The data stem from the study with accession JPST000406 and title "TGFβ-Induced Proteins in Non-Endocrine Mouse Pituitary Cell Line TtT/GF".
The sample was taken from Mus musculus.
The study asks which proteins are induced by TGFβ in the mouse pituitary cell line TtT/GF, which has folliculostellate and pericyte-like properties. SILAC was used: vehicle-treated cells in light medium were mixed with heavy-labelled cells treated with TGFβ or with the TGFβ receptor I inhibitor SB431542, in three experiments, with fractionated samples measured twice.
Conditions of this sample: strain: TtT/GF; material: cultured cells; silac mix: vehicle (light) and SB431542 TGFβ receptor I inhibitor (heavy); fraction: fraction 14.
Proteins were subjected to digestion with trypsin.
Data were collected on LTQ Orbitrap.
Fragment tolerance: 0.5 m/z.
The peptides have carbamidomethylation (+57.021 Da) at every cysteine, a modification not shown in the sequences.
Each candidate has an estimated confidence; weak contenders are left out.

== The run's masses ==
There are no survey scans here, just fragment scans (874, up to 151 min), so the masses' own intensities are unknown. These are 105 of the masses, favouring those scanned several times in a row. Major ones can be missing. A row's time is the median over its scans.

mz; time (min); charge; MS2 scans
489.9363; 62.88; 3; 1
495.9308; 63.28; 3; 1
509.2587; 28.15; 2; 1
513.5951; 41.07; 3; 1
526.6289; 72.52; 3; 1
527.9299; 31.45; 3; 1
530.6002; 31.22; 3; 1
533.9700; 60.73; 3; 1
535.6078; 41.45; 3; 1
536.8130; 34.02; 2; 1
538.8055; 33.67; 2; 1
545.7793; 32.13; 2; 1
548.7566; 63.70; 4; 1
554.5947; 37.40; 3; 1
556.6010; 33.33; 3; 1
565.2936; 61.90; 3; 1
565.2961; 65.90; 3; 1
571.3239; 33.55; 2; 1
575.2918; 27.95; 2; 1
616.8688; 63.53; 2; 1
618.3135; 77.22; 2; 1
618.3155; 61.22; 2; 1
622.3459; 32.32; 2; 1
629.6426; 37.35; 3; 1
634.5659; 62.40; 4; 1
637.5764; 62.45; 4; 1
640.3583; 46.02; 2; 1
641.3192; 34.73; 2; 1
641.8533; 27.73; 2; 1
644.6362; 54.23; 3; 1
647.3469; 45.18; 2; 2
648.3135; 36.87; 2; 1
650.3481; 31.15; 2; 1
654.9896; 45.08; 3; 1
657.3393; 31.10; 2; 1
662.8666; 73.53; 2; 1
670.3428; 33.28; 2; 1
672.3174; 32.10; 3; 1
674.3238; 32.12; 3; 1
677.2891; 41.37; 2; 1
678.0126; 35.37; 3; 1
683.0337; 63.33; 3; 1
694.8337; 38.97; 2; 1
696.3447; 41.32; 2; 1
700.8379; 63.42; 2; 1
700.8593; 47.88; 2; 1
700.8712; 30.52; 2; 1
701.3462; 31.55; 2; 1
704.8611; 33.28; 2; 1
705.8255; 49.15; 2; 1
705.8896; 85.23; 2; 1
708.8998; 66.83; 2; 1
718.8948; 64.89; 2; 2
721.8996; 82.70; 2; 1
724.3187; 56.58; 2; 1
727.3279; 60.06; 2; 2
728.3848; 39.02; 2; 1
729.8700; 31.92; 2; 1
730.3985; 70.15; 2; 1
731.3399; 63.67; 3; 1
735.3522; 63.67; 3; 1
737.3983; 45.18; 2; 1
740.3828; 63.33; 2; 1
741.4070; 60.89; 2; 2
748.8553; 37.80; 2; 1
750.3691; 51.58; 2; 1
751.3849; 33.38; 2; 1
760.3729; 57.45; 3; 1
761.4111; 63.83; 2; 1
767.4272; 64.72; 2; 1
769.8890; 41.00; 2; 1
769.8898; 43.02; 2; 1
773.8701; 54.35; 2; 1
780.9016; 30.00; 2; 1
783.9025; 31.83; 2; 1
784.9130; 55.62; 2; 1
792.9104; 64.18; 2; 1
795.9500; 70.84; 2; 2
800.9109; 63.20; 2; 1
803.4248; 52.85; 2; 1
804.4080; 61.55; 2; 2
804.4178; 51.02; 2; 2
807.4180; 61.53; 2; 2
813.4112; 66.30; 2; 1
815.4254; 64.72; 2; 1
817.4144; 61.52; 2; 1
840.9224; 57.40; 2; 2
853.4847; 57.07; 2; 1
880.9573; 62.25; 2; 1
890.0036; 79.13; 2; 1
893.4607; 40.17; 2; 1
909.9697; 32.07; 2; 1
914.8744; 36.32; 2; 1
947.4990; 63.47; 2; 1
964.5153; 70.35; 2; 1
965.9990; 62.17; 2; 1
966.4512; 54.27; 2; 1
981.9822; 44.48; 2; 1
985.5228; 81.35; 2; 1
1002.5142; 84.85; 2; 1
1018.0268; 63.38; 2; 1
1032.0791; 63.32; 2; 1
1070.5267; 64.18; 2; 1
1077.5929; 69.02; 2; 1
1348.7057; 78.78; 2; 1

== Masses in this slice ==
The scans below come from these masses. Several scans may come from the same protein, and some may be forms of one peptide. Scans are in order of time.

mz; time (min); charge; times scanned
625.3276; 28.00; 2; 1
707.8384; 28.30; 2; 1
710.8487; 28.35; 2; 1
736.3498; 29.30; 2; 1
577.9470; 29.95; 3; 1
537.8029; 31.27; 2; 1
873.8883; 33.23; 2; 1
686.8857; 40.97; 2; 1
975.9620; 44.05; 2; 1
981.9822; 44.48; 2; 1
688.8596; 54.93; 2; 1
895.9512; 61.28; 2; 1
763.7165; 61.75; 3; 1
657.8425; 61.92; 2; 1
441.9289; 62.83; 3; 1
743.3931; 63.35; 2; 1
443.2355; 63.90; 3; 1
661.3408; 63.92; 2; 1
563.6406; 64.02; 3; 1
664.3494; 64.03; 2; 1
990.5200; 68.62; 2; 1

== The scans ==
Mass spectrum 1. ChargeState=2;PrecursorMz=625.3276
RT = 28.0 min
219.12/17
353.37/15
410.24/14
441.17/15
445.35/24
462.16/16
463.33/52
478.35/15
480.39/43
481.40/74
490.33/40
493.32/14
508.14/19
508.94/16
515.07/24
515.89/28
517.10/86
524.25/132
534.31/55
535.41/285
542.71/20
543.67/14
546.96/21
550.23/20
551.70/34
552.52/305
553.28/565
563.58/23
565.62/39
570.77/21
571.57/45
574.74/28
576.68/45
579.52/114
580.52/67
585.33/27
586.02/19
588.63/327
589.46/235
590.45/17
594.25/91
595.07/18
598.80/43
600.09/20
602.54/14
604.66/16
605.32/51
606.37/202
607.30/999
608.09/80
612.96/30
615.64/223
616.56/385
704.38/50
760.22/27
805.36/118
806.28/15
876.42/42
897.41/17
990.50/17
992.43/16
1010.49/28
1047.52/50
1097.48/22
Ions assigned: 616.56: prec-H2O++, 524.25: y10++, 805.36: y7, 605.32: y5, 1047.52: y10, 704.38: y6, 876.42: y8, 490.33: y4, 574.74: y11++, 1010.49: b10, 760.22: b8, 445.35: b5, 1097.48: b11, 806.28: y7 isotope
Potential peptides: {"TTGNATVDHLSK(+6)": "99%"}

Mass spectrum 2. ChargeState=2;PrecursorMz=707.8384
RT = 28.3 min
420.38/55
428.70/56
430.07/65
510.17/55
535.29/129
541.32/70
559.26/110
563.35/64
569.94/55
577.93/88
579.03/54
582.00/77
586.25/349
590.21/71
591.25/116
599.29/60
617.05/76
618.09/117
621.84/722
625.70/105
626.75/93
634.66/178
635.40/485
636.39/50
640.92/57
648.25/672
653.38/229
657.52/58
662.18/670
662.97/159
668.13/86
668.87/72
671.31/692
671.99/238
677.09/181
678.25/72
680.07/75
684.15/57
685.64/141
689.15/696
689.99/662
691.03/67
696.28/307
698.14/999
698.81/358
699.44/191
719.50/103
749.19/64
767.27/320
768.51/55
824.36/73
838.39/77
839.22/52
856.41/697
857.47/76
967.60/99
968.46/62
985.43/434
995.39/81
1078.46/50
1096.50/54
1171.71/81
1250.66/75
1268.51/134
Ions assigned: 621.84: y12++, 856.41: y9, 648.25: y7, 985.43: y10, 698.81: prec-H2O++, 586.25: y11++, 767.27: b7, 696.28: b6, 1268.51: b13, 591.25: y6, 559.26: b5, 719.50: y8, 995.39: b10, 838.39: y9-H2O, 857.47: y9 isotope, 824.36: b8, 541.32: b5-H2O, 430.07: b4, 428.70: y9++, 1096.50: b11, 839.22: y9-H2O isotope, 1078.46: b11-H2O
Potential peptides: {"TAAWEHAGGNTTAK": "99%"}

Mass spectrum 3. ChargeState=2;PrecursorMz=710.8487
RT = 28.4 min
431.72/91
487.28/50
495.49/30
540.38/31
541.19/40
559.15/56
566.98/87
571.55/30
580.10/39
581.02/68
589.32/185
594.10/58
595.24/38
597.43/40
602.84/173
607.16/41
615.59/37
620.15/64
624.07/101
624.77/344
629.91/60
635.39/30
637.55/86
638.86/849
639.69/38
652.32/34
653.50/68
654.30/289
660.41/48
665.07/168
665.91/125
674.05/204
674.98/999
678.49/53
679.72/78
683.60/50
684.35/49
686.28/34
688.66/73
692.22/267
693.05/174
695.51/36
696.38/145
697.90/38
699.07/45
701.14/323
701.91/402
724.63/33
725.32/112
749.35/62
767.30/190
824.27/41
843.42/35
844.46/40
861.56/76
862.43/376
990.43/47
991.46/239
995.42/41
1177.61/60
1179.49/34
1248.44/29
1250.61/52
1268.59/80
Against scan 2, this peptide measures about 6.02 Da heavier. Shared peaks include that scan's b5, b6, b7, b8, b10 and b13. Shifted by that mass, divided by the ion's charge: that scan's y6 to 597.43, y7 to 654.30, y8 to 725.32, y9 to 862.43, y9++ to 431.72.
Ions assigned: 701.91: prec-H2O++, 862.43: y9, 624.77: y12++, 654.30: y7, 991.46: y10, 767.30: b7, 589.32: y11++, 696.38: b6, 725.32: y8, 431.72: y9++, 1268.59: b13, 749.35: b7-H2O, 1177.61: y11, 559.15: b5, 1250.61: b13-H2O, 660.41: y13++, 824.27: b8, 995.42: b10, 844.46: y9-H2O, 597.43: y6, 541.19: b5-H2O, 1179.49: b12-H2O, 540.38: y5
Potential peptides: {"TAAWEHAGGNTTAK(+6)": "99%"}

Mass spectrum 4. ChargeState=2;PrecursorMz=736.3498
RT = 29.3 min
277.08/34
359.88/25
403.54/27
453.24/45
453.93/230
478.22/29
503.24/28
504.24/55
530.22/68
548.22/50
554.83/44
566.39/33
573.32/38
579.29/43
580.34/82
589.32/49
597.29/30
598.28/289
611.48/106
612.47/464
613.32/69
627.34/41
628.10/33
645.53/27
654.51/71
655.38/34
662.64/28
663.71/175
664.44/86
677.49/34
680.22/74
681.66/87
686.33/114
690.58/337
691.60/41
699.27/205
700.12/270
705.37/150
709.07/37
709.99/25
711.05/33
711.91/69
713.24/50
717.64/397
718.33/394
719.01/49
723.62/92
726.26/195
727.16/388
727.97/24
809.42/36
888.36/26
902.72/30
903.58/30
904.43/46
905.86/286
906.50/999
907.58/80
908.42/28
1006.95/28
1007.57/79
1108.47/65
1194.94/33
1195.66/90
Ions assigned: 906.50: y7, 727.16: prec-H2O++, 598.28: y10++, 453.93: y7++, 1195.66: y10, 907.58: y7 isotope, 1007.57: y8, 554.83: y9++, 579.29: y4, 809.42: y6, 566.39: b5, 478.22: y3
Potential peptides: {"YLSTTPETTHCR(+6)": "99%"}

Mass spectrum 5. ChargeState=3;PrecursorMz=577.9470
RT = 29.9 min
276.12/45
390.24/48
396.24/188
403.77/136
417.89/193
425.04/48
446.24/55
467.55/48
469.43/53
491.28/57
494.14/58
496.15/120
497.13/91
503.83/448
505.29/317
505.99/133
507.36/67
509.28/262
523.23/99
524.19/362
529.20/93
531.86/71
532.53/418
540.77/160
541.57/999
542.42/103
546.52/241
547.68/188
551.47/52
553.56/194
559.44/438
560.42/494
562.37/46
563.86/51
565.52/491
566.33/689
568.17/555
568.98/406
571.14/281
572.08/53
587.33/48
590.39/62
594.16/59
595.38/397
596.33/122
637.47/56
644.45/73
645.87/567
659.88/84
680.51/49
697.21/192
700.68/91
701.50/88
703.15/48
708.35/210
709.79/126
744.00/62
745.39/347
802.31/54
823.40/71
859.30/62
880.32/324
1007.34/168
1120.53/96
Ions assigned: 645.87: y11++, 560.42: b10-H2O++, 565.52: y10++, 503.83: b9-H2O++, 595.38: y5, 524.19: y4, 745.39: y13++, 880.32: y8, 509.28: y9++, 708.35: y6, 417.89: b7-H2O++, 697.21: b6-H2O, 396.24: y3, 709.79: y12++, 596.33: y5 isotope, 659.88: b12-H2O++, 823.40: y7, 446.24: b8-H2O++, 802.31: y14++
Potential peptides: {"QNAQCLHGDIAQSQR(+6)": "99%"}

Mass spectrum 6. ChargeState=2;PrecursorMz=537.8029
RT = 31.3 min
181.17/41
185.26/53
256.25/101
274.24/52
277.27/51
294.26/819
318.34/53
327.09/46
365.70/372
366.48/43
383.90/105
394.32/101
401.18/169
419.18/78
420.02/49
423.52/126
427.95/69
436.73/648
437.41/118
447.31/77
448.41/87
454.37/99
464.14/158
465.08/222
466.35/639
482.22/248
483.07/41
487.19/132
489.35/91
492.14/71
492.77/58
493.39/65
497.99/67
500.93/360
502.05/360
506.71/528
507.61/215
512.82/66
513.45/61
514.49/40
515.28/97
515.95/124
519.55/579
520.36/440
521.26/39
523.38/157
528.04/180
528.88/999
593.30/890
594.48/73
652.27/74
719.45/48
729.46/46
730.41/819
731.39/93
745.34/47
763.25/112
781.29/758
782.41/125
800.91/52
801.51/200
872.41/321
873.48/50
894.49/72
Ions assigned: 528.88: prec-H2O++, 593.30: y5, 294.26: y2, 730.41: y6, 781.29: b8, 436.73: y8++, 365.70: y6++, 872.41: y8, 482.22: b5, 801.51: y7, 401.18: y7++, 464.14: b5-H2O, 487.19: y9++, 782.41: b8 isotope, 763.25: b8-H2O, 256.25: b3-H2O, 731.39: y6 isotope, 652.27: b7, 594.48: y5 isotope, 894.49: b9, 185.26: b2-H2O, 274.24: b3, 277.27: y2-NH3, 873.48: y8 isotope, 327.09: b4-H2O, 483.07: b5 isotope, 181.17: y1
Potential peptides: {"TTAAHGLELR(+6)": "99%"}

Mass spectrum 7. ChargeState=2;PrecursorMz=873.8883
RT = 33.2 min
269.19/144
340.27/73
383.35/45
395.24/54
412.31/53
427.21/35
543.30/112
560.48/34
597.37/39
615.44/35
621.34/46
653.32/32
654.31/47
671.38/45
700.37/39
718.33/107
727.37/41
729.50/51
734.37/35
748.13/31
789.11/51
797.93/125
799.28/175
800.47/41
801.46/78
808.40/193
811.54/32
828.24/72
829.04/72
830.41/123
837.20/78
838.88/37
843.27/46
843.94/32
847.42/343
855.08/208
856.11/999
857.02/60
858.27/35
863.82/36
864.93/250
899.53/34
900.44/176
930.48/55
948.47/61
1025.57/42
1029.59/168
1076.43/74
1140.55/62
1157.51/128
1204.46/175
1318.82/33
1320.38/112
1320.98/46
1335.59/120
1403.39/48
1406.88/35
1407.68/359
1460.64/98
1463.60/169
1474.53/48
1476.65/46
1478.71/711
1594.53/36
Ions assigned: 1478.71: y12, 1407.68: y11, 847.42: b7, 864.93: prec-H2O++, 808.40: y13++, 900.44: y7, 799.28: y6, 1204.46: b10, 1463.60: b12, 1029.59: y8, 269.19: b2, 1157.51: y9, 797.93: b13++, 830.41: b7-NH3, 1335.59: b11, 543.30: y4, 718.33: b6, 1460.64: y12-H2O, 1076.43: b9, 340.27: b3, 1140.55: y9-NH3, 948.47: b8, 930.48: b8-H2O, 395.24: y3-NH3, 412.31: y3, 654.31: y5-NH3, 671.38: y5, 800.47: y6 isotope, 700.37: b6-H2O, 1594.53: b13, 427.21: b4, 653.32: y5-H2O
Potential peptides: {"MHASYQETQQMQMK(+6)": "99%"}

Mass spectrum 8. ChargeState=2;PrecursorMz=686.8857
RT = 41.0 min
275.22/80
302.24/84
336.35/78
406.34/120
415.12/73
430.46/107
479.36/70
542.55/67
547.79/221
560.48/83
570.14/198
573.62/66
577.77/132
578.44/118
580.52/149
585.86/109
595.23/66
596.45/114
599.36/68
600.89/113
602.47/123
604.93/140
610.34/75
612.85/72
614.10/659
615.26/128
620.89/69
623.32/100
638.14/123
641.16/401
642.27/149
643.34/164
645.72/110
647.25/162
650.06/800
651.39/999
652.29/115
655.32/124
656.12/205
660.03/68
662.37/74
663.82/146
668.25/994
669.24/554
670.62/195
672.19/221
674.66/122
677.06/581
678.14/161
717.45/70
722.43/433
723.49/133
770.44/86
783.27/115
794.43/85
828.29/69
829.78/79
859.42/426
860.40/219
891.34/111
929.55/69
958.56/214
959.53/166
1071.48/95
Ions assigned: 651.39: y6, 722.43: y7, 859.42: y8, 860.40: y8 isotope, 958.56: y9, 959.53: y9 isotope, 723.49: y7 isotope, 652.29: y6 isotope, 600.89: y11++, 430.46: y8++, 623.32: a6, 302.24: b3, 415.12: b4, 479.36: y4
Potential peptides: {"TAEIVHAATANLR(+6)": "99%"}

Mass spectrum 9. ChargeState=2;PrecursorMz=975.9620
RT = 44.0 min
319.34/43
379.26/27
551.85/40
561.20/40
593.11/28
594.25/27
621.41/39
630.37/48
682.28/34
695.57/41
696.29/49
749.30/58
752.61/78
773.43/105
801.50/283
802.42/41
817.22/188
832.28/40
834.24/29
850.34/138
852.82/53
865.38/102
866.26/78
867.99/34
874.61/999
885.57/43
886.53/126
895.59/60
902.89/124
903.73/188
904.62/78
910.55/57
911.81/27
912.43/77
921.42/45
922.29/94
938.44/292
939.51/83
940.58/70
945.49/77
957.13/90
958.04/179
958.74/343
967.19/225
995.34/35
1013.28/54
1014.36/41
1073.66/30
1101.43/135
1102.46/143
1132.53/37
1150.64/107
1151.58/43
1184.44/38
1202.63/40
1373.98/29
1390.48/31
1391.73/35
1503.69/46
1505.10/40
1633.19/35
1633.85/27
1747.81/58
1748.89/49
Ions assigned: 874.61: b15++, 938.44: b8, 801.50: b7, 967.19: prec-H2O++, 817.22: b14++, 850.34: y8, 1101.43: b9, 902.89: b16++, 1150.64: y10, 773.43: a7, 865.38: b15-H2O++, 939.51: b8 isotope, 1747.81: b15, 749.30: y7, 1748.89: b15 isotope, 1503.69: b13, 921.42: b8-NH3, 1151.58: y10 isotope, 319.34: y3, 802.42: b7 isotope, 832.28: y8-H2O, 1202.63: b10, 561.20: y5, 1184.44: b10-H2O, 1132.53: y10-H2O, 995.34: y9-H2O, 1390.48: b12
Potential peptides: {"RGQTCVVHYTGMLEDGK": "99%"}

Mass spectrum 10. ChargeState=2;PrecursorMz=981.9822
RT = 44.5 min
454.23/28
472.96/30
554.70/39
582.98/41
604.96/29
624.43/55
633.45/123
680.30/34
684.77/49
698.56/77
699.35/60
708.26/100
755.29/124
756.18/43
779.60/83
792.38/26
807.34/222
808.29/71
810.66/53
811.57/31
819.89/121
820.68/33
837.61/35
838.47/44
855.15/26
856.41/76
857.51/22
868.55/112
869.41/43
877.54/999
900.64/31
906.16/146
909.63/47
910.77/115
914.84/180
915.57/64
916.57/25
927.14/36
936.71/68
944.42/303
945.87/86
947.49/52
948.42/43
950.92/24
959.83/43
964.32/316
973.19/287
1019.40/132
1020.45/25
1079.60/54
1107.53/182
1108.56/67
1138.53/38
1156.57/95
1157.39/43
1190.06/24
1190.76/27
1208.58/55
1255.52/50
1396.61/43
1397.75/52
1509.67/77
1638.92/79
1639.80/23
Ions assigned: 877.54: b15++, 944.42: b8, 973.19: prec-H2O++, 807.34: b7, 1107.53: b9, 906.16: b16++, 1019.40: y9, 755.29: y7, 633.45: b11++, 819.89: b14++, 868.55: b15-H2O++, 708.26: b6, 1156.57: y10, 1509.67: b13, 856.41: y8, 1108.56: b9 isotope, 1208.58: b10, 1255.52: y11, 1157.39: y10 isotope, 1396.61: b12, 756.18: y7 isotope, 1138.53: y10-H2O, 454.23: y4, 1020.45: y9 isotope, 857.51: y8 isotope
Potential peptides: {"R(+6)GQTCVVHYTGMLEDGK(+6)": "99%"}

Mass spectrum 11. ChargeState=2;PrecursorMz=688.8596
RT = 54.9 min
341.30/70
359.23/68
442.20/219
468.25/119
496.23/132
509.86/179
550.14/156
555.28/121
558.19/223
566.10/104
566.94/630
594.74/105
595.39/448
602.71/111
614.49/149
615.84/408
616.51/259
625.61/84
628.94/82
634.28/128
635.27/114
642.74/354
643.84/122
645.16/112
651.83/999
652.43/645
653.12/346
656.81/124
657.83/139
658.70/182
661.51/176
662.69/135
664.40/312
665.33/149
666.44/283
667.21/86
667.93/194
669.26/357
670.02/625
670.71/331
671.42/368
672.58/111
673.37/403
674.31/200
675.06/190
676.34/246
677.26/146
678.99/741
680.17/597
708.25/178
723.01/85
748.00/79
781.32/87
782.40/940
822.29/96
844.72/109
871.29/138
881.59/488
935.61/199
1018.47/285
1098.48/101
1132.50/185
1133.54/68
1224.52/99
Ions assigned: 782.40: y6, 566.94: y9++, 881.59: y7, 595.39: b5, 669.26: y5, 1018.47: y8, 442.20: y3, 935.61: b8, 1132.50: y9, 509.86: y8++, 708.25: b6, 496.23: b4, 555.28: y4, 468.25: a4 or b8++, 1224.52: b10, 822.29: b7, 341.30: b3-H2O, 359.23: b3, 1133.54: y9 isotope
Potential peptides: {"MLNHVLNICEK(+6)": "99%"}

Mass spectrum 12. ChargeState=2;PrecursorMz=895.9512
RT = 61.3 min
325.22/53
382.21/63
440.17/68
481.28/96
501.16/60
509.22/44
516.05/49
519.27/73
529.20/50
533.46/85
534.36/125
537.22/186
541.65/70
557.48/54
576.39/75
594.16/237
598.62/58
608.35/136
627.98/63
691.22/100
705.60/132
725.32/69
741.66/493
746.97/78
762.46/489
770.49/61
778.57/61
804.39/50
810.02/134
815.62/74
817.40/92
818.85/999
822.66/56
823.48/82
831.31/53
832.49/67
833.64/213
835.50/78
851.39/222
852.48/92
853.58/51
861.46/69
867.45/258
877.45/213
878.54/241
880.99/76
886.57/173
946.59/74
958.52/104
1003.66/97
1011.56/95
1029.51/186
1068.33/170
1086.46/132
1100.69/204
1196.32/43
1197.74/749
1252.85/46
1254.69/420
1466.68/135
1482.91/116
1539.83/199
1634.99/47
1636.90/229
Ions assigned: 818.85: y18++, 1197.74: y13, 741.66: y16++, 762.46: y8, 1254.69: y14, 867.45: y19++, 594.16: b7, 1636.90: y18, 833.64: y9, 1100.69: y12, 1539.83: y17, 1029.51: b12, 537.22: b6, 608.35: y6, 1466.68: b17, 810.02: y18-H2O++, 1086.46: b13, 705.60: y7, 1482.91: y16, 958.52: b11, 691.22: b8, 1003.66: y11, 1011.56: b12-H2O, 817.40: a10, 576.39: b7-H2O, 815.62: y9-H2O, 946.59: y10, 519.27: b6-H2O, 627.98: y14++, 325.22: y3, 1252.85: a15, 509.22: a6
Potential peptides: {"GPPGPMGPPGLAGPPGESGR(+6)": "99%"}

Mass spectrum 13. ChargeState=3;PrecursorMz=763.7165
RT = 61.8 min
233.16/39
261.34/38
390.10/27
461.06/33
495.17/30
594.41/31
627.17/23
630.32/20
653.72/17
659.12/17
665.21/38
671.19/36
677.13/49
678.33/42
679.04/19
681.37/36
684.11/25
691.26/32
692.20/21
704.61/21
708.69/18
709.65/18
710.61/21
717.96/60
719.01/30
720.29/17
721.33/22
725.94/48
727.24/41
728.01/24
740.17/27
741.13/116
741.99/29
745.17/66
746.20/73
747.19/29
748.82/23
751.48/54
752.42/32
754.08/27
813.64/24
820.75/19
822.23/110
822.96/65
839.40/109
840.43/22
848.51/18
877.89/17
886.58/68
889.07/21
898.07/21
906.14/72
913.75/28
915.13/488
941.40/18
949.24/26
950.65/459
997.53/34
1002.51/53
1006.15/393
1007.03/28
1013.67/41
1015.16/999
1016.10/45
Ions assigned: 1015.16: y18++, 915.13: y16++, 950.65: y17++, 741.13: y13++, 822.23: y14++ or y8-NH3, 839.40: y8, 886.58: y15++, 1002.51: y9, 725.94: b12++, 233.16: a2, 681.37: y6, 594.41: y5, 495.17: y4, 390.10: b3, 840.43: y8 isotope, 898.07: b16++
Potential peptides: {"FIEAGQYNNHLYGTSVQSVR(+6)": "99%"}

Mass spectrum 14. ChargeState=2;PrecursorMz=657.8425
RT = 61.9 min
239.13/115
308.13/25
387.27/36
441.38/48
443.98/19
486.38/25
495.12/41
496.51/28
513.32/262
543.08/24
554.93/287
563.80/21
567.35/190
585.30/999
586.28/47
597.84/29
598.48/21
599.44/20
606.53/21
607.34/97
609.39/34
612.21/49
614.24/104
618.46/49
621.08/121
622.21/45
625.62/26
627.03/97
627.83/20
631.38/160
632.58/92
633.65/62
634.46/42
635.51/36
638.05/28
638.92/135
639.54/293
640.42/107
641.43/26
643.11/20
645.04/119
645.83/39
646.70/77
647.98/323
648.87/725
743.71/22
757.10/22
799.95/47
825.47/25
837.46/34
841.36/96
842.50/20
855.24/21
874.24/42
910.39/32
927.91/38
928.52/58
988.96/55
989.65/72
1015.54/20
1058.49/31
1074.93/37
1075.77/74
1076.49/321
Ions assigned: 648.87: prec-H2O++, 1076.49: y9, 239.13: b2, 607.34: y10++, 989.65: y8, 928.52: b8, 441.38: b4, 387.27: y3, 910.39: b8-H2O, 308.13: b3-H2O, 486.38: y4, 1015.54: b9
Potential peptides: {"THSDQFLVSFK(+6)": "99%"}

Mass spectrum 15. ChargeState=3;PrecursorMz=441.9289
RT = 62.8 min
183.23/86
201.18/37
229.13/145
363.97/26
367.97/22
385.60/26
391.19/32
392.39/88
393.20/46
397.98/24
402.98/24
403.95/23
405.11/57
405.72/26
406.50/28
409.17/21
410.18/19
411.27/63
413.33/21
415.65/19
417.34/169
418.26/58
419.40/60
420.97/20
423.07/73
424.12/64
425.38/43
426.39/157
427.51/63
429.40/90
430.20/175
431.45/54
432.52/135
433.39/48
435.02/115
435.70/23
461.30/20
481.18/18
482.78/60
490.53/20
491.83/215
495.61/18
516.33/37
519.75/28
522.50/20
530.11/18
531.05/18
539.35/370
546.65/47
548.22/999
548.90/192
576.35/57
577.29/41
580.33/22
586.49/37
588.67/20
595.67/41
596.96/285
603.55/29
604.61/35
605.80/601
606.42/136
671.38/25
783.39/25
Ions assigned: 548.22: y9++, 605.80: y10++, 539.35: y9-H2O++, 596.96: y10-H2O++, 491.83: y8++, 426.39: y7-H2O++, 229.13: b2, 435.02: y7++, 516.33: y4, 201.18: a2
Potential peptides: {"LDLIHESILHK(+6)": "99%"}

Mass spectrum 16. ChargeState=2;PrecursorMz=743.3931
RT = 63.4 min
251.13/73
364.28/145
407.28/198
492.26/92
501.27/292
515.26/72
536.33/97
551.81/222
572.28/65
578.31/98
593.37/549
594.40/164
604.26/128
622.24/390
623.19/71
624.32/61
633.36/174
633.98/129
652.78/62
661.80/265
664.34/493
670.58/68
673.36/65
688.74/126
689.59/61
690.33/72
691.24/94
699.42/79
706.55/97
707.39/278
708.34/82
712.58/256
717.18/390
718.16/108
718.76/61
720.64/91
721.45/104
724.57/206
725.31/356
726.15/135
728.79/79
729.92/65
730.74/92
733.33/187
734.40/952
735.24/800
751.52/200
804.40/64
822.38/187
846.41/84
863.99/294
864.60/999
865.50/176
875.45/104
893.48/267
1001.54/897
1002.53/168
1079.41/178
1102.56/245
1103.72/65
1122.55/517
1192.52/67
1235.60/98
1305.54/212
Ions assigned: 864.60: y8, 734.40: prec-H2O++, 1001.54: y9, 593.37: y5, 664.34: y6, 622.24: b5, 501.27: y9++, 893.48: b8, 661.80: y12++, 1102.56: y10, 551.81: y10++, 1305.54: b12, 751.52: y7, 407.28: y3, 822.38: b7, 1079.41: b10, 865.50: y8 isotope, 633.36: y11++, 1002.53: y9 isotope, 594.40: y5 isotope, 604.26: b5-H2O, 875.45: b8-H2O, 536.33: y4, 623.19: b5 isotope, 1192.52: b11, 1103.72: y10 isotope, 804.40: b7-H2O, 652.78: y12-H2O++
Potential peptides: {"YGYTHLSAGELLR(+6)": "99%"}

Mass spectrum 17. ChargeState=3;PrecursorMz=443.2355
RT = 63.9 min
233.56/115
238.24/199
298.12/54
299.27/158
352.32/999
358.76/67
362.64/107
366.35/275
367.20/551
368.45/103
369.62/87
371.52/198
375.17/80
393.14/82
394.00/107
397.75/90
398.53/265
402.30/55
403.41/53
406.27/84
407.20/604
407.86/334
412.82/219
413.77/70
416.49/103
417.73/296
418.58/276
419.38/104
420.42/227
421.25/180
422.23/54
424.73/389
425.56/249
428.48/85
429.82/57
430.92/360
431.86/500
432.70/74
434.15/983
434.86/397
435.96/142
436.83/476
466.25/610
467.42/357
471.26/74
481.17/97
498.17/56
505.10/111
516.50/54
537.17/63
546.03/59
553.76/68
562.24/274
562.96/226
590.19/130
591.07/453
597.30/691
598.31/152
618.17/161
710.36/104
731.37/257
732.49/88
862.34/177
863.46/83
Ions assigned: 597.30: y5, 466.25: y4, 367.20: y3, 431.86: b7++, 591.07: y10++, 366.35: b6++, 562.24: y9++, 731.37: b6, 238.24: y2, 862.34: b7, 299.27: y5++, 598.31: y5 isotope, 710.36: y6, 481.17: b8++ or y8++, 732.49: b6 isotope, 863.46: b7 isotope, 546.03: b9++
Potential peptides: {"FGYHIIMVEGR(+6)": "99%"}

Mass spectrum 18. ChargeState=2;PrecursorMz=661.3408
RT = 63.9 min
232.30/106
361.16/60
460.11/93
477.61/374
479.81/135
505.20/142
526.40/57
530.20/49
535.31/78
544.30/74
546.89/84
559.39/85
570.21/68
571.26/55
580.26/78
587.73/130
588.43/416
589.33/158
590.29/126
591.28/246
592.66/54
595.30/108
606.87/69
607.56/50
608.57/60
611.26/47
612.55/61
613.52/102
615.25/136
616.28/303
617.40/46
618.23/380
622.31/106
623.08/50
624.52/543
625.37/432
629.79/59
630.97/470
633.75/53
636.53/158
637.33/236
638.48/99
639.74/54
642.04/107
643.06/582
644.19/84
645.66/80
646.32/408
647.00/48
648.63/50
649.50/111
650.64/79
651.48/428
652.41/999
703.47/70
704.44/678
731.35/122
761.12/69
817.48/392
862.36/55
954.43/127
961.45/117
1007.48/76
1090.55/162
Against scan 17, the neutral mass is about 6.02 Da lighter. Shared peaks include scan 17's b6 and b7. Moved by the same mass: scan 17's y2 to 232.30, y3 to 361.16, y4 to 460.11, y5 to 591.28, y6 to 704.44.
Ions assigned: 652.41: prec-H2O++, 704.44: y6, 817.48: y7, 618.23: b5, 477.61: y8++, 591.28: y5, 1090.55: b9, 505.20: b4, 587.73: y10++, 954.43: y8, 731.35: b6, 961.45: b8, 232.30: y2, 460.11: y4, 559.39: y9++, 703.47: a6, 361.16: y3, 862.36: b7
Potential peptides: {"FGYHIIMVEGR": "99%"}

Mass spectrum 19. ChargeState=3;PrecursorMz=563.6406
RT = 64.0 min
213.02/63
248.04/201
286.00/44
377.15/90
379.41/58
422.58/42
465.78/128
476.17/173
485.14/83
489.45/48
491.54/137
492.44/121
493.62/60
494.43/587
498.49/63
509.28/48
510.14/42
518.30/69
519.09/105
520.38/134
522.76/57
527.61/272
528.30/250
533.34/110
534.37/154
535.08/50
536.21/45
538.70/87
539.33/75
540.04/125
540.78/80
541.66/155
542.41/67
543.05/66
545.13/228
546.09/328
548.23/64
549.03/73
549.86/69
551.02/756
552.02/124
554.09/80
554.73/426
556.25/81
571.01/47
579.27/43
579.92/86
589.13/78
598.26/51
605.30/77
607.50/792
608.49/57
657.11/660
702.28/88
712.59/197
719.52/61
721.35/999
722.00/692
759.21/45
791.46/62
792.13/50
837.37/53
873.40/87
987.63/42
Ions assigned: 721.35: y13++, 607.50: y11++, 551.02: y10++, 657.11: y12++, 494.43: y9++, 248.04: b2, 712.59: y13-H2O++, 476.17: b4, 377.15: b3, 702.28: b6, 589.13: b5, 605.30: y5, 379.41: y3, 987.63: y9
Potential peptides: {"SCEVIIGSTHILTPR(+6)": "99%"}

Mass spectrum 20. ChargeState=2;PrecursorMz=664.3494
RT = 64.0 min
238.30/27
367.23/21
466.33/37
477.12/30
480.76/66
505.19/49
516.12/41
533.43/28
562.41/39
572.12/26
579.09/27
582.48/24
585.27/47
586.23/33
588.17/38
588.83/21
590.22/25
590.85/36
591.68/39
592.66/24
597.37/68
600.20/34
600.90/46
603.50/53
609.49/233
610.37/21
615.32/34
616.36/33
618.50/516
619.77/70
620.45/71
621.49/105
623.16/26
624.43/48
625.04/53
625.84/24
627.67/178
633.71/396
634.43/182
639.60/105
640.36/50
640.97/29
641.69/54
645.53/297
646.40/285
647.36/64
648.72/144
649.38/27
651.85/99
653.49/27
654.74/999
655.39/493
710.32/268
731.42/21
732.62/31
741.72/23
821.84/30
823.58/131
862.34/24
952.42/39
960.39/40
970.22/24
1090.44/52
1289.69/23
Same neutral mass as scan 17, in a different charge state and at about the same time. Recurring here: scan 17's b6, b7, y2, y3, y4, y5, y6 and y9++.
Ions assigned: 618.50: b5, 655.39: prec-H2O++, 710.32: y6, 823.58: y7, 597.37: y5, 1090.44: b9, 505.19: b4, 562.41: y9++, 466.33: y4, 600.20: b5-H2O, 477.12: a4, 238.30: y2, 862.34: b7, 731.42: b6, 367.23: y3
Potential peptides: {"FGYHIIMVEGR(+6)": "99%"}

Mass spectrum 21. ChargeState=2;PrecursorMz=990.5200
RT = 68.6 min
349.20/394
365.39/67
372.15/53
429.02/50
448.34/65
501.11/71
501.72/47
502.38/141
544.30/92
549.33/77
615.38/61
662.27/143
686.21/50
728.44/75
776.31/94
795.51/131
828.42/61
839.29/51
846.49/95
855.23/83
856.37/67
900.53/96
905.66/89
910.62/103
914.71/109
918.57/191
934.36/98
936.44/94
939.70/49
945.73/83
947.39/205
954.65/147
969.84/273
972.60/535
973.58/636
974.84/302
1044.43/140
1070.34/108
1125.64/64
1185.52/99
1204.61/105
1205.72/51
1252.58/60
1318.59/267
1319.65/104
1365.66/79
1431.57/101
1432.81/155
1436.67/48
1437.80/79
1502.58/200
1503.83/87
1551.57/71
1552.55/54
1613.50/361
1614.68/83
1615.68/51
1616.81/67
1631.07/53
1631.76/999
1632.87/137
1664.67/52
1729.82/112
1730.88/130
Ions assigned: 1318.59: y11, 1502.58: y13, 918.57: b8-H2O, 662.27: b6, 1044.43: y9, 1730.88: y15 isotope, 1729.82: y15, 914.71: b16++, 1204.61: y10, 1319.65: y11 isotope, 1431.57: y12, 934.36: y16++, 936.44: b8, 776.31: b7, 544.30: y4, 1365.66: b12, 549.33: b5, 728.44: y6, 1551.57: b14, 615.38: y5, 1252.58: b11, 1552.55: b14 isotope, 1664.67: b15, 839.29: y7-NH3, 1205.72: y10 isotope, 429.02: y3, 1436.67: b13
Potential peptides: {"IHNLALNCSTQLADLYK(+6)": "99%"}

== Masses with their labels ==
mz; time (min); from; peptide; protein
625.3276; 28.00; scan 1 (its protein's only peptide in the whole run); TTGNATVDHLSK(+6); Ring1 (rests on one peptide)
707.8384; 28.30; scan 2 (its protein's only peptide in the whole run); TAAWEHAGGNTTAK; Micall2 (rests on one peptide)
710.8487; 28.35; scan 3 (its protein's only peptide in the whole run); TAAWEHAGGNTTAK(+6); Micall2 (rests on one peptide)
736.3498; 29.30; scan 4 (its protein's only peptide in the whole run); YLSTTPETTHCR(+6); Zbtb20 (rests on one peptide)
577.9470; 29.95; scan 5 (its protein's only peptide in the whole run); QNAQCLHGDIAQSQR(+6); Ddx50 (rests on one peptide)
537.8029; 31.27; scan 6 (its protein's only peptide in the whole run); TTAAHGLELR(+6); Asns (rests on one peptide)
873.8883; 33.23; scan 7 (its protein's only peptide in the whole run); MHASYQETQQMQMK(+6); Ktn1 (rests on one peptide)
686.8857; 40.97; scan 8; TAEIVHAATANLR(+6); Birc6
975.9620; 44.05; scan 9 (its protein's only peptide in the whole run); RGQTCVVHYTGMLEDGK; Fkbp1a (rests on one peptide)
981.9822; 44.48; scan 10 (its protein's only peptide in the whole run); R(+6)GQTCVVHYTGMLEDGK(+6); Fkbp1a (rests on one peptide)
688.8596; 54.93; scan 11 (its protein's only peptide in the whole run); MLNHVLNICEK(+6); Naa50 (rests on one peptide)
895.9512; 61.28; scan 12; GPPGPMGPPGLAGPPGESGR(+6); Col1a1
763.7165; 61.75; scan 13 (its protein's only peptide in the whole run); FIEAGQYNNHLYGTSVQSVR(+6); Dlg1 (rests on one peptide)
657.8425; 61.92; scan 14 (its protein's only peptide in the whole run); THSDQFLVSFK(+6); Atp5f1c (rests on one peptide)
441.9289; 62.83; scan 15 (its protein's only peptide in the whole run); LDLIHESILHK(+6); Eif4g2 (rests on one peptide)
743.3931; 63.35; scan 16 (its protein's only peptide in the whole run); YGYTHLSAGELLR(+6); Cmpk1 (rests on one peptide)
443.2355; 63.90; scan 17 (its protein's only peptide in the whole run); FGYHIIMVEGR(+6); Pin4 (rests on one peptide)
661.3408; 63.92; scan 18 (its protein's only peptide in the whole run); FGYHIIMVEGR; Pin4 (rests on one peptide)
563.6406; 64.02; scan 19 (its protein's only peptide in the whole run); SCEVIIGSTHILTPR(+6); Stxbp3 (rests on one peptide)
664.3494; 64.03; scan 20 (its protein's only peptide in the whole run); FGYHIIMVEGR(+6); Pin4 (rests on one peptide)
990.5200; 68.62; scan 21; IHNLALNCSTQLADLYK(+6); Sec24d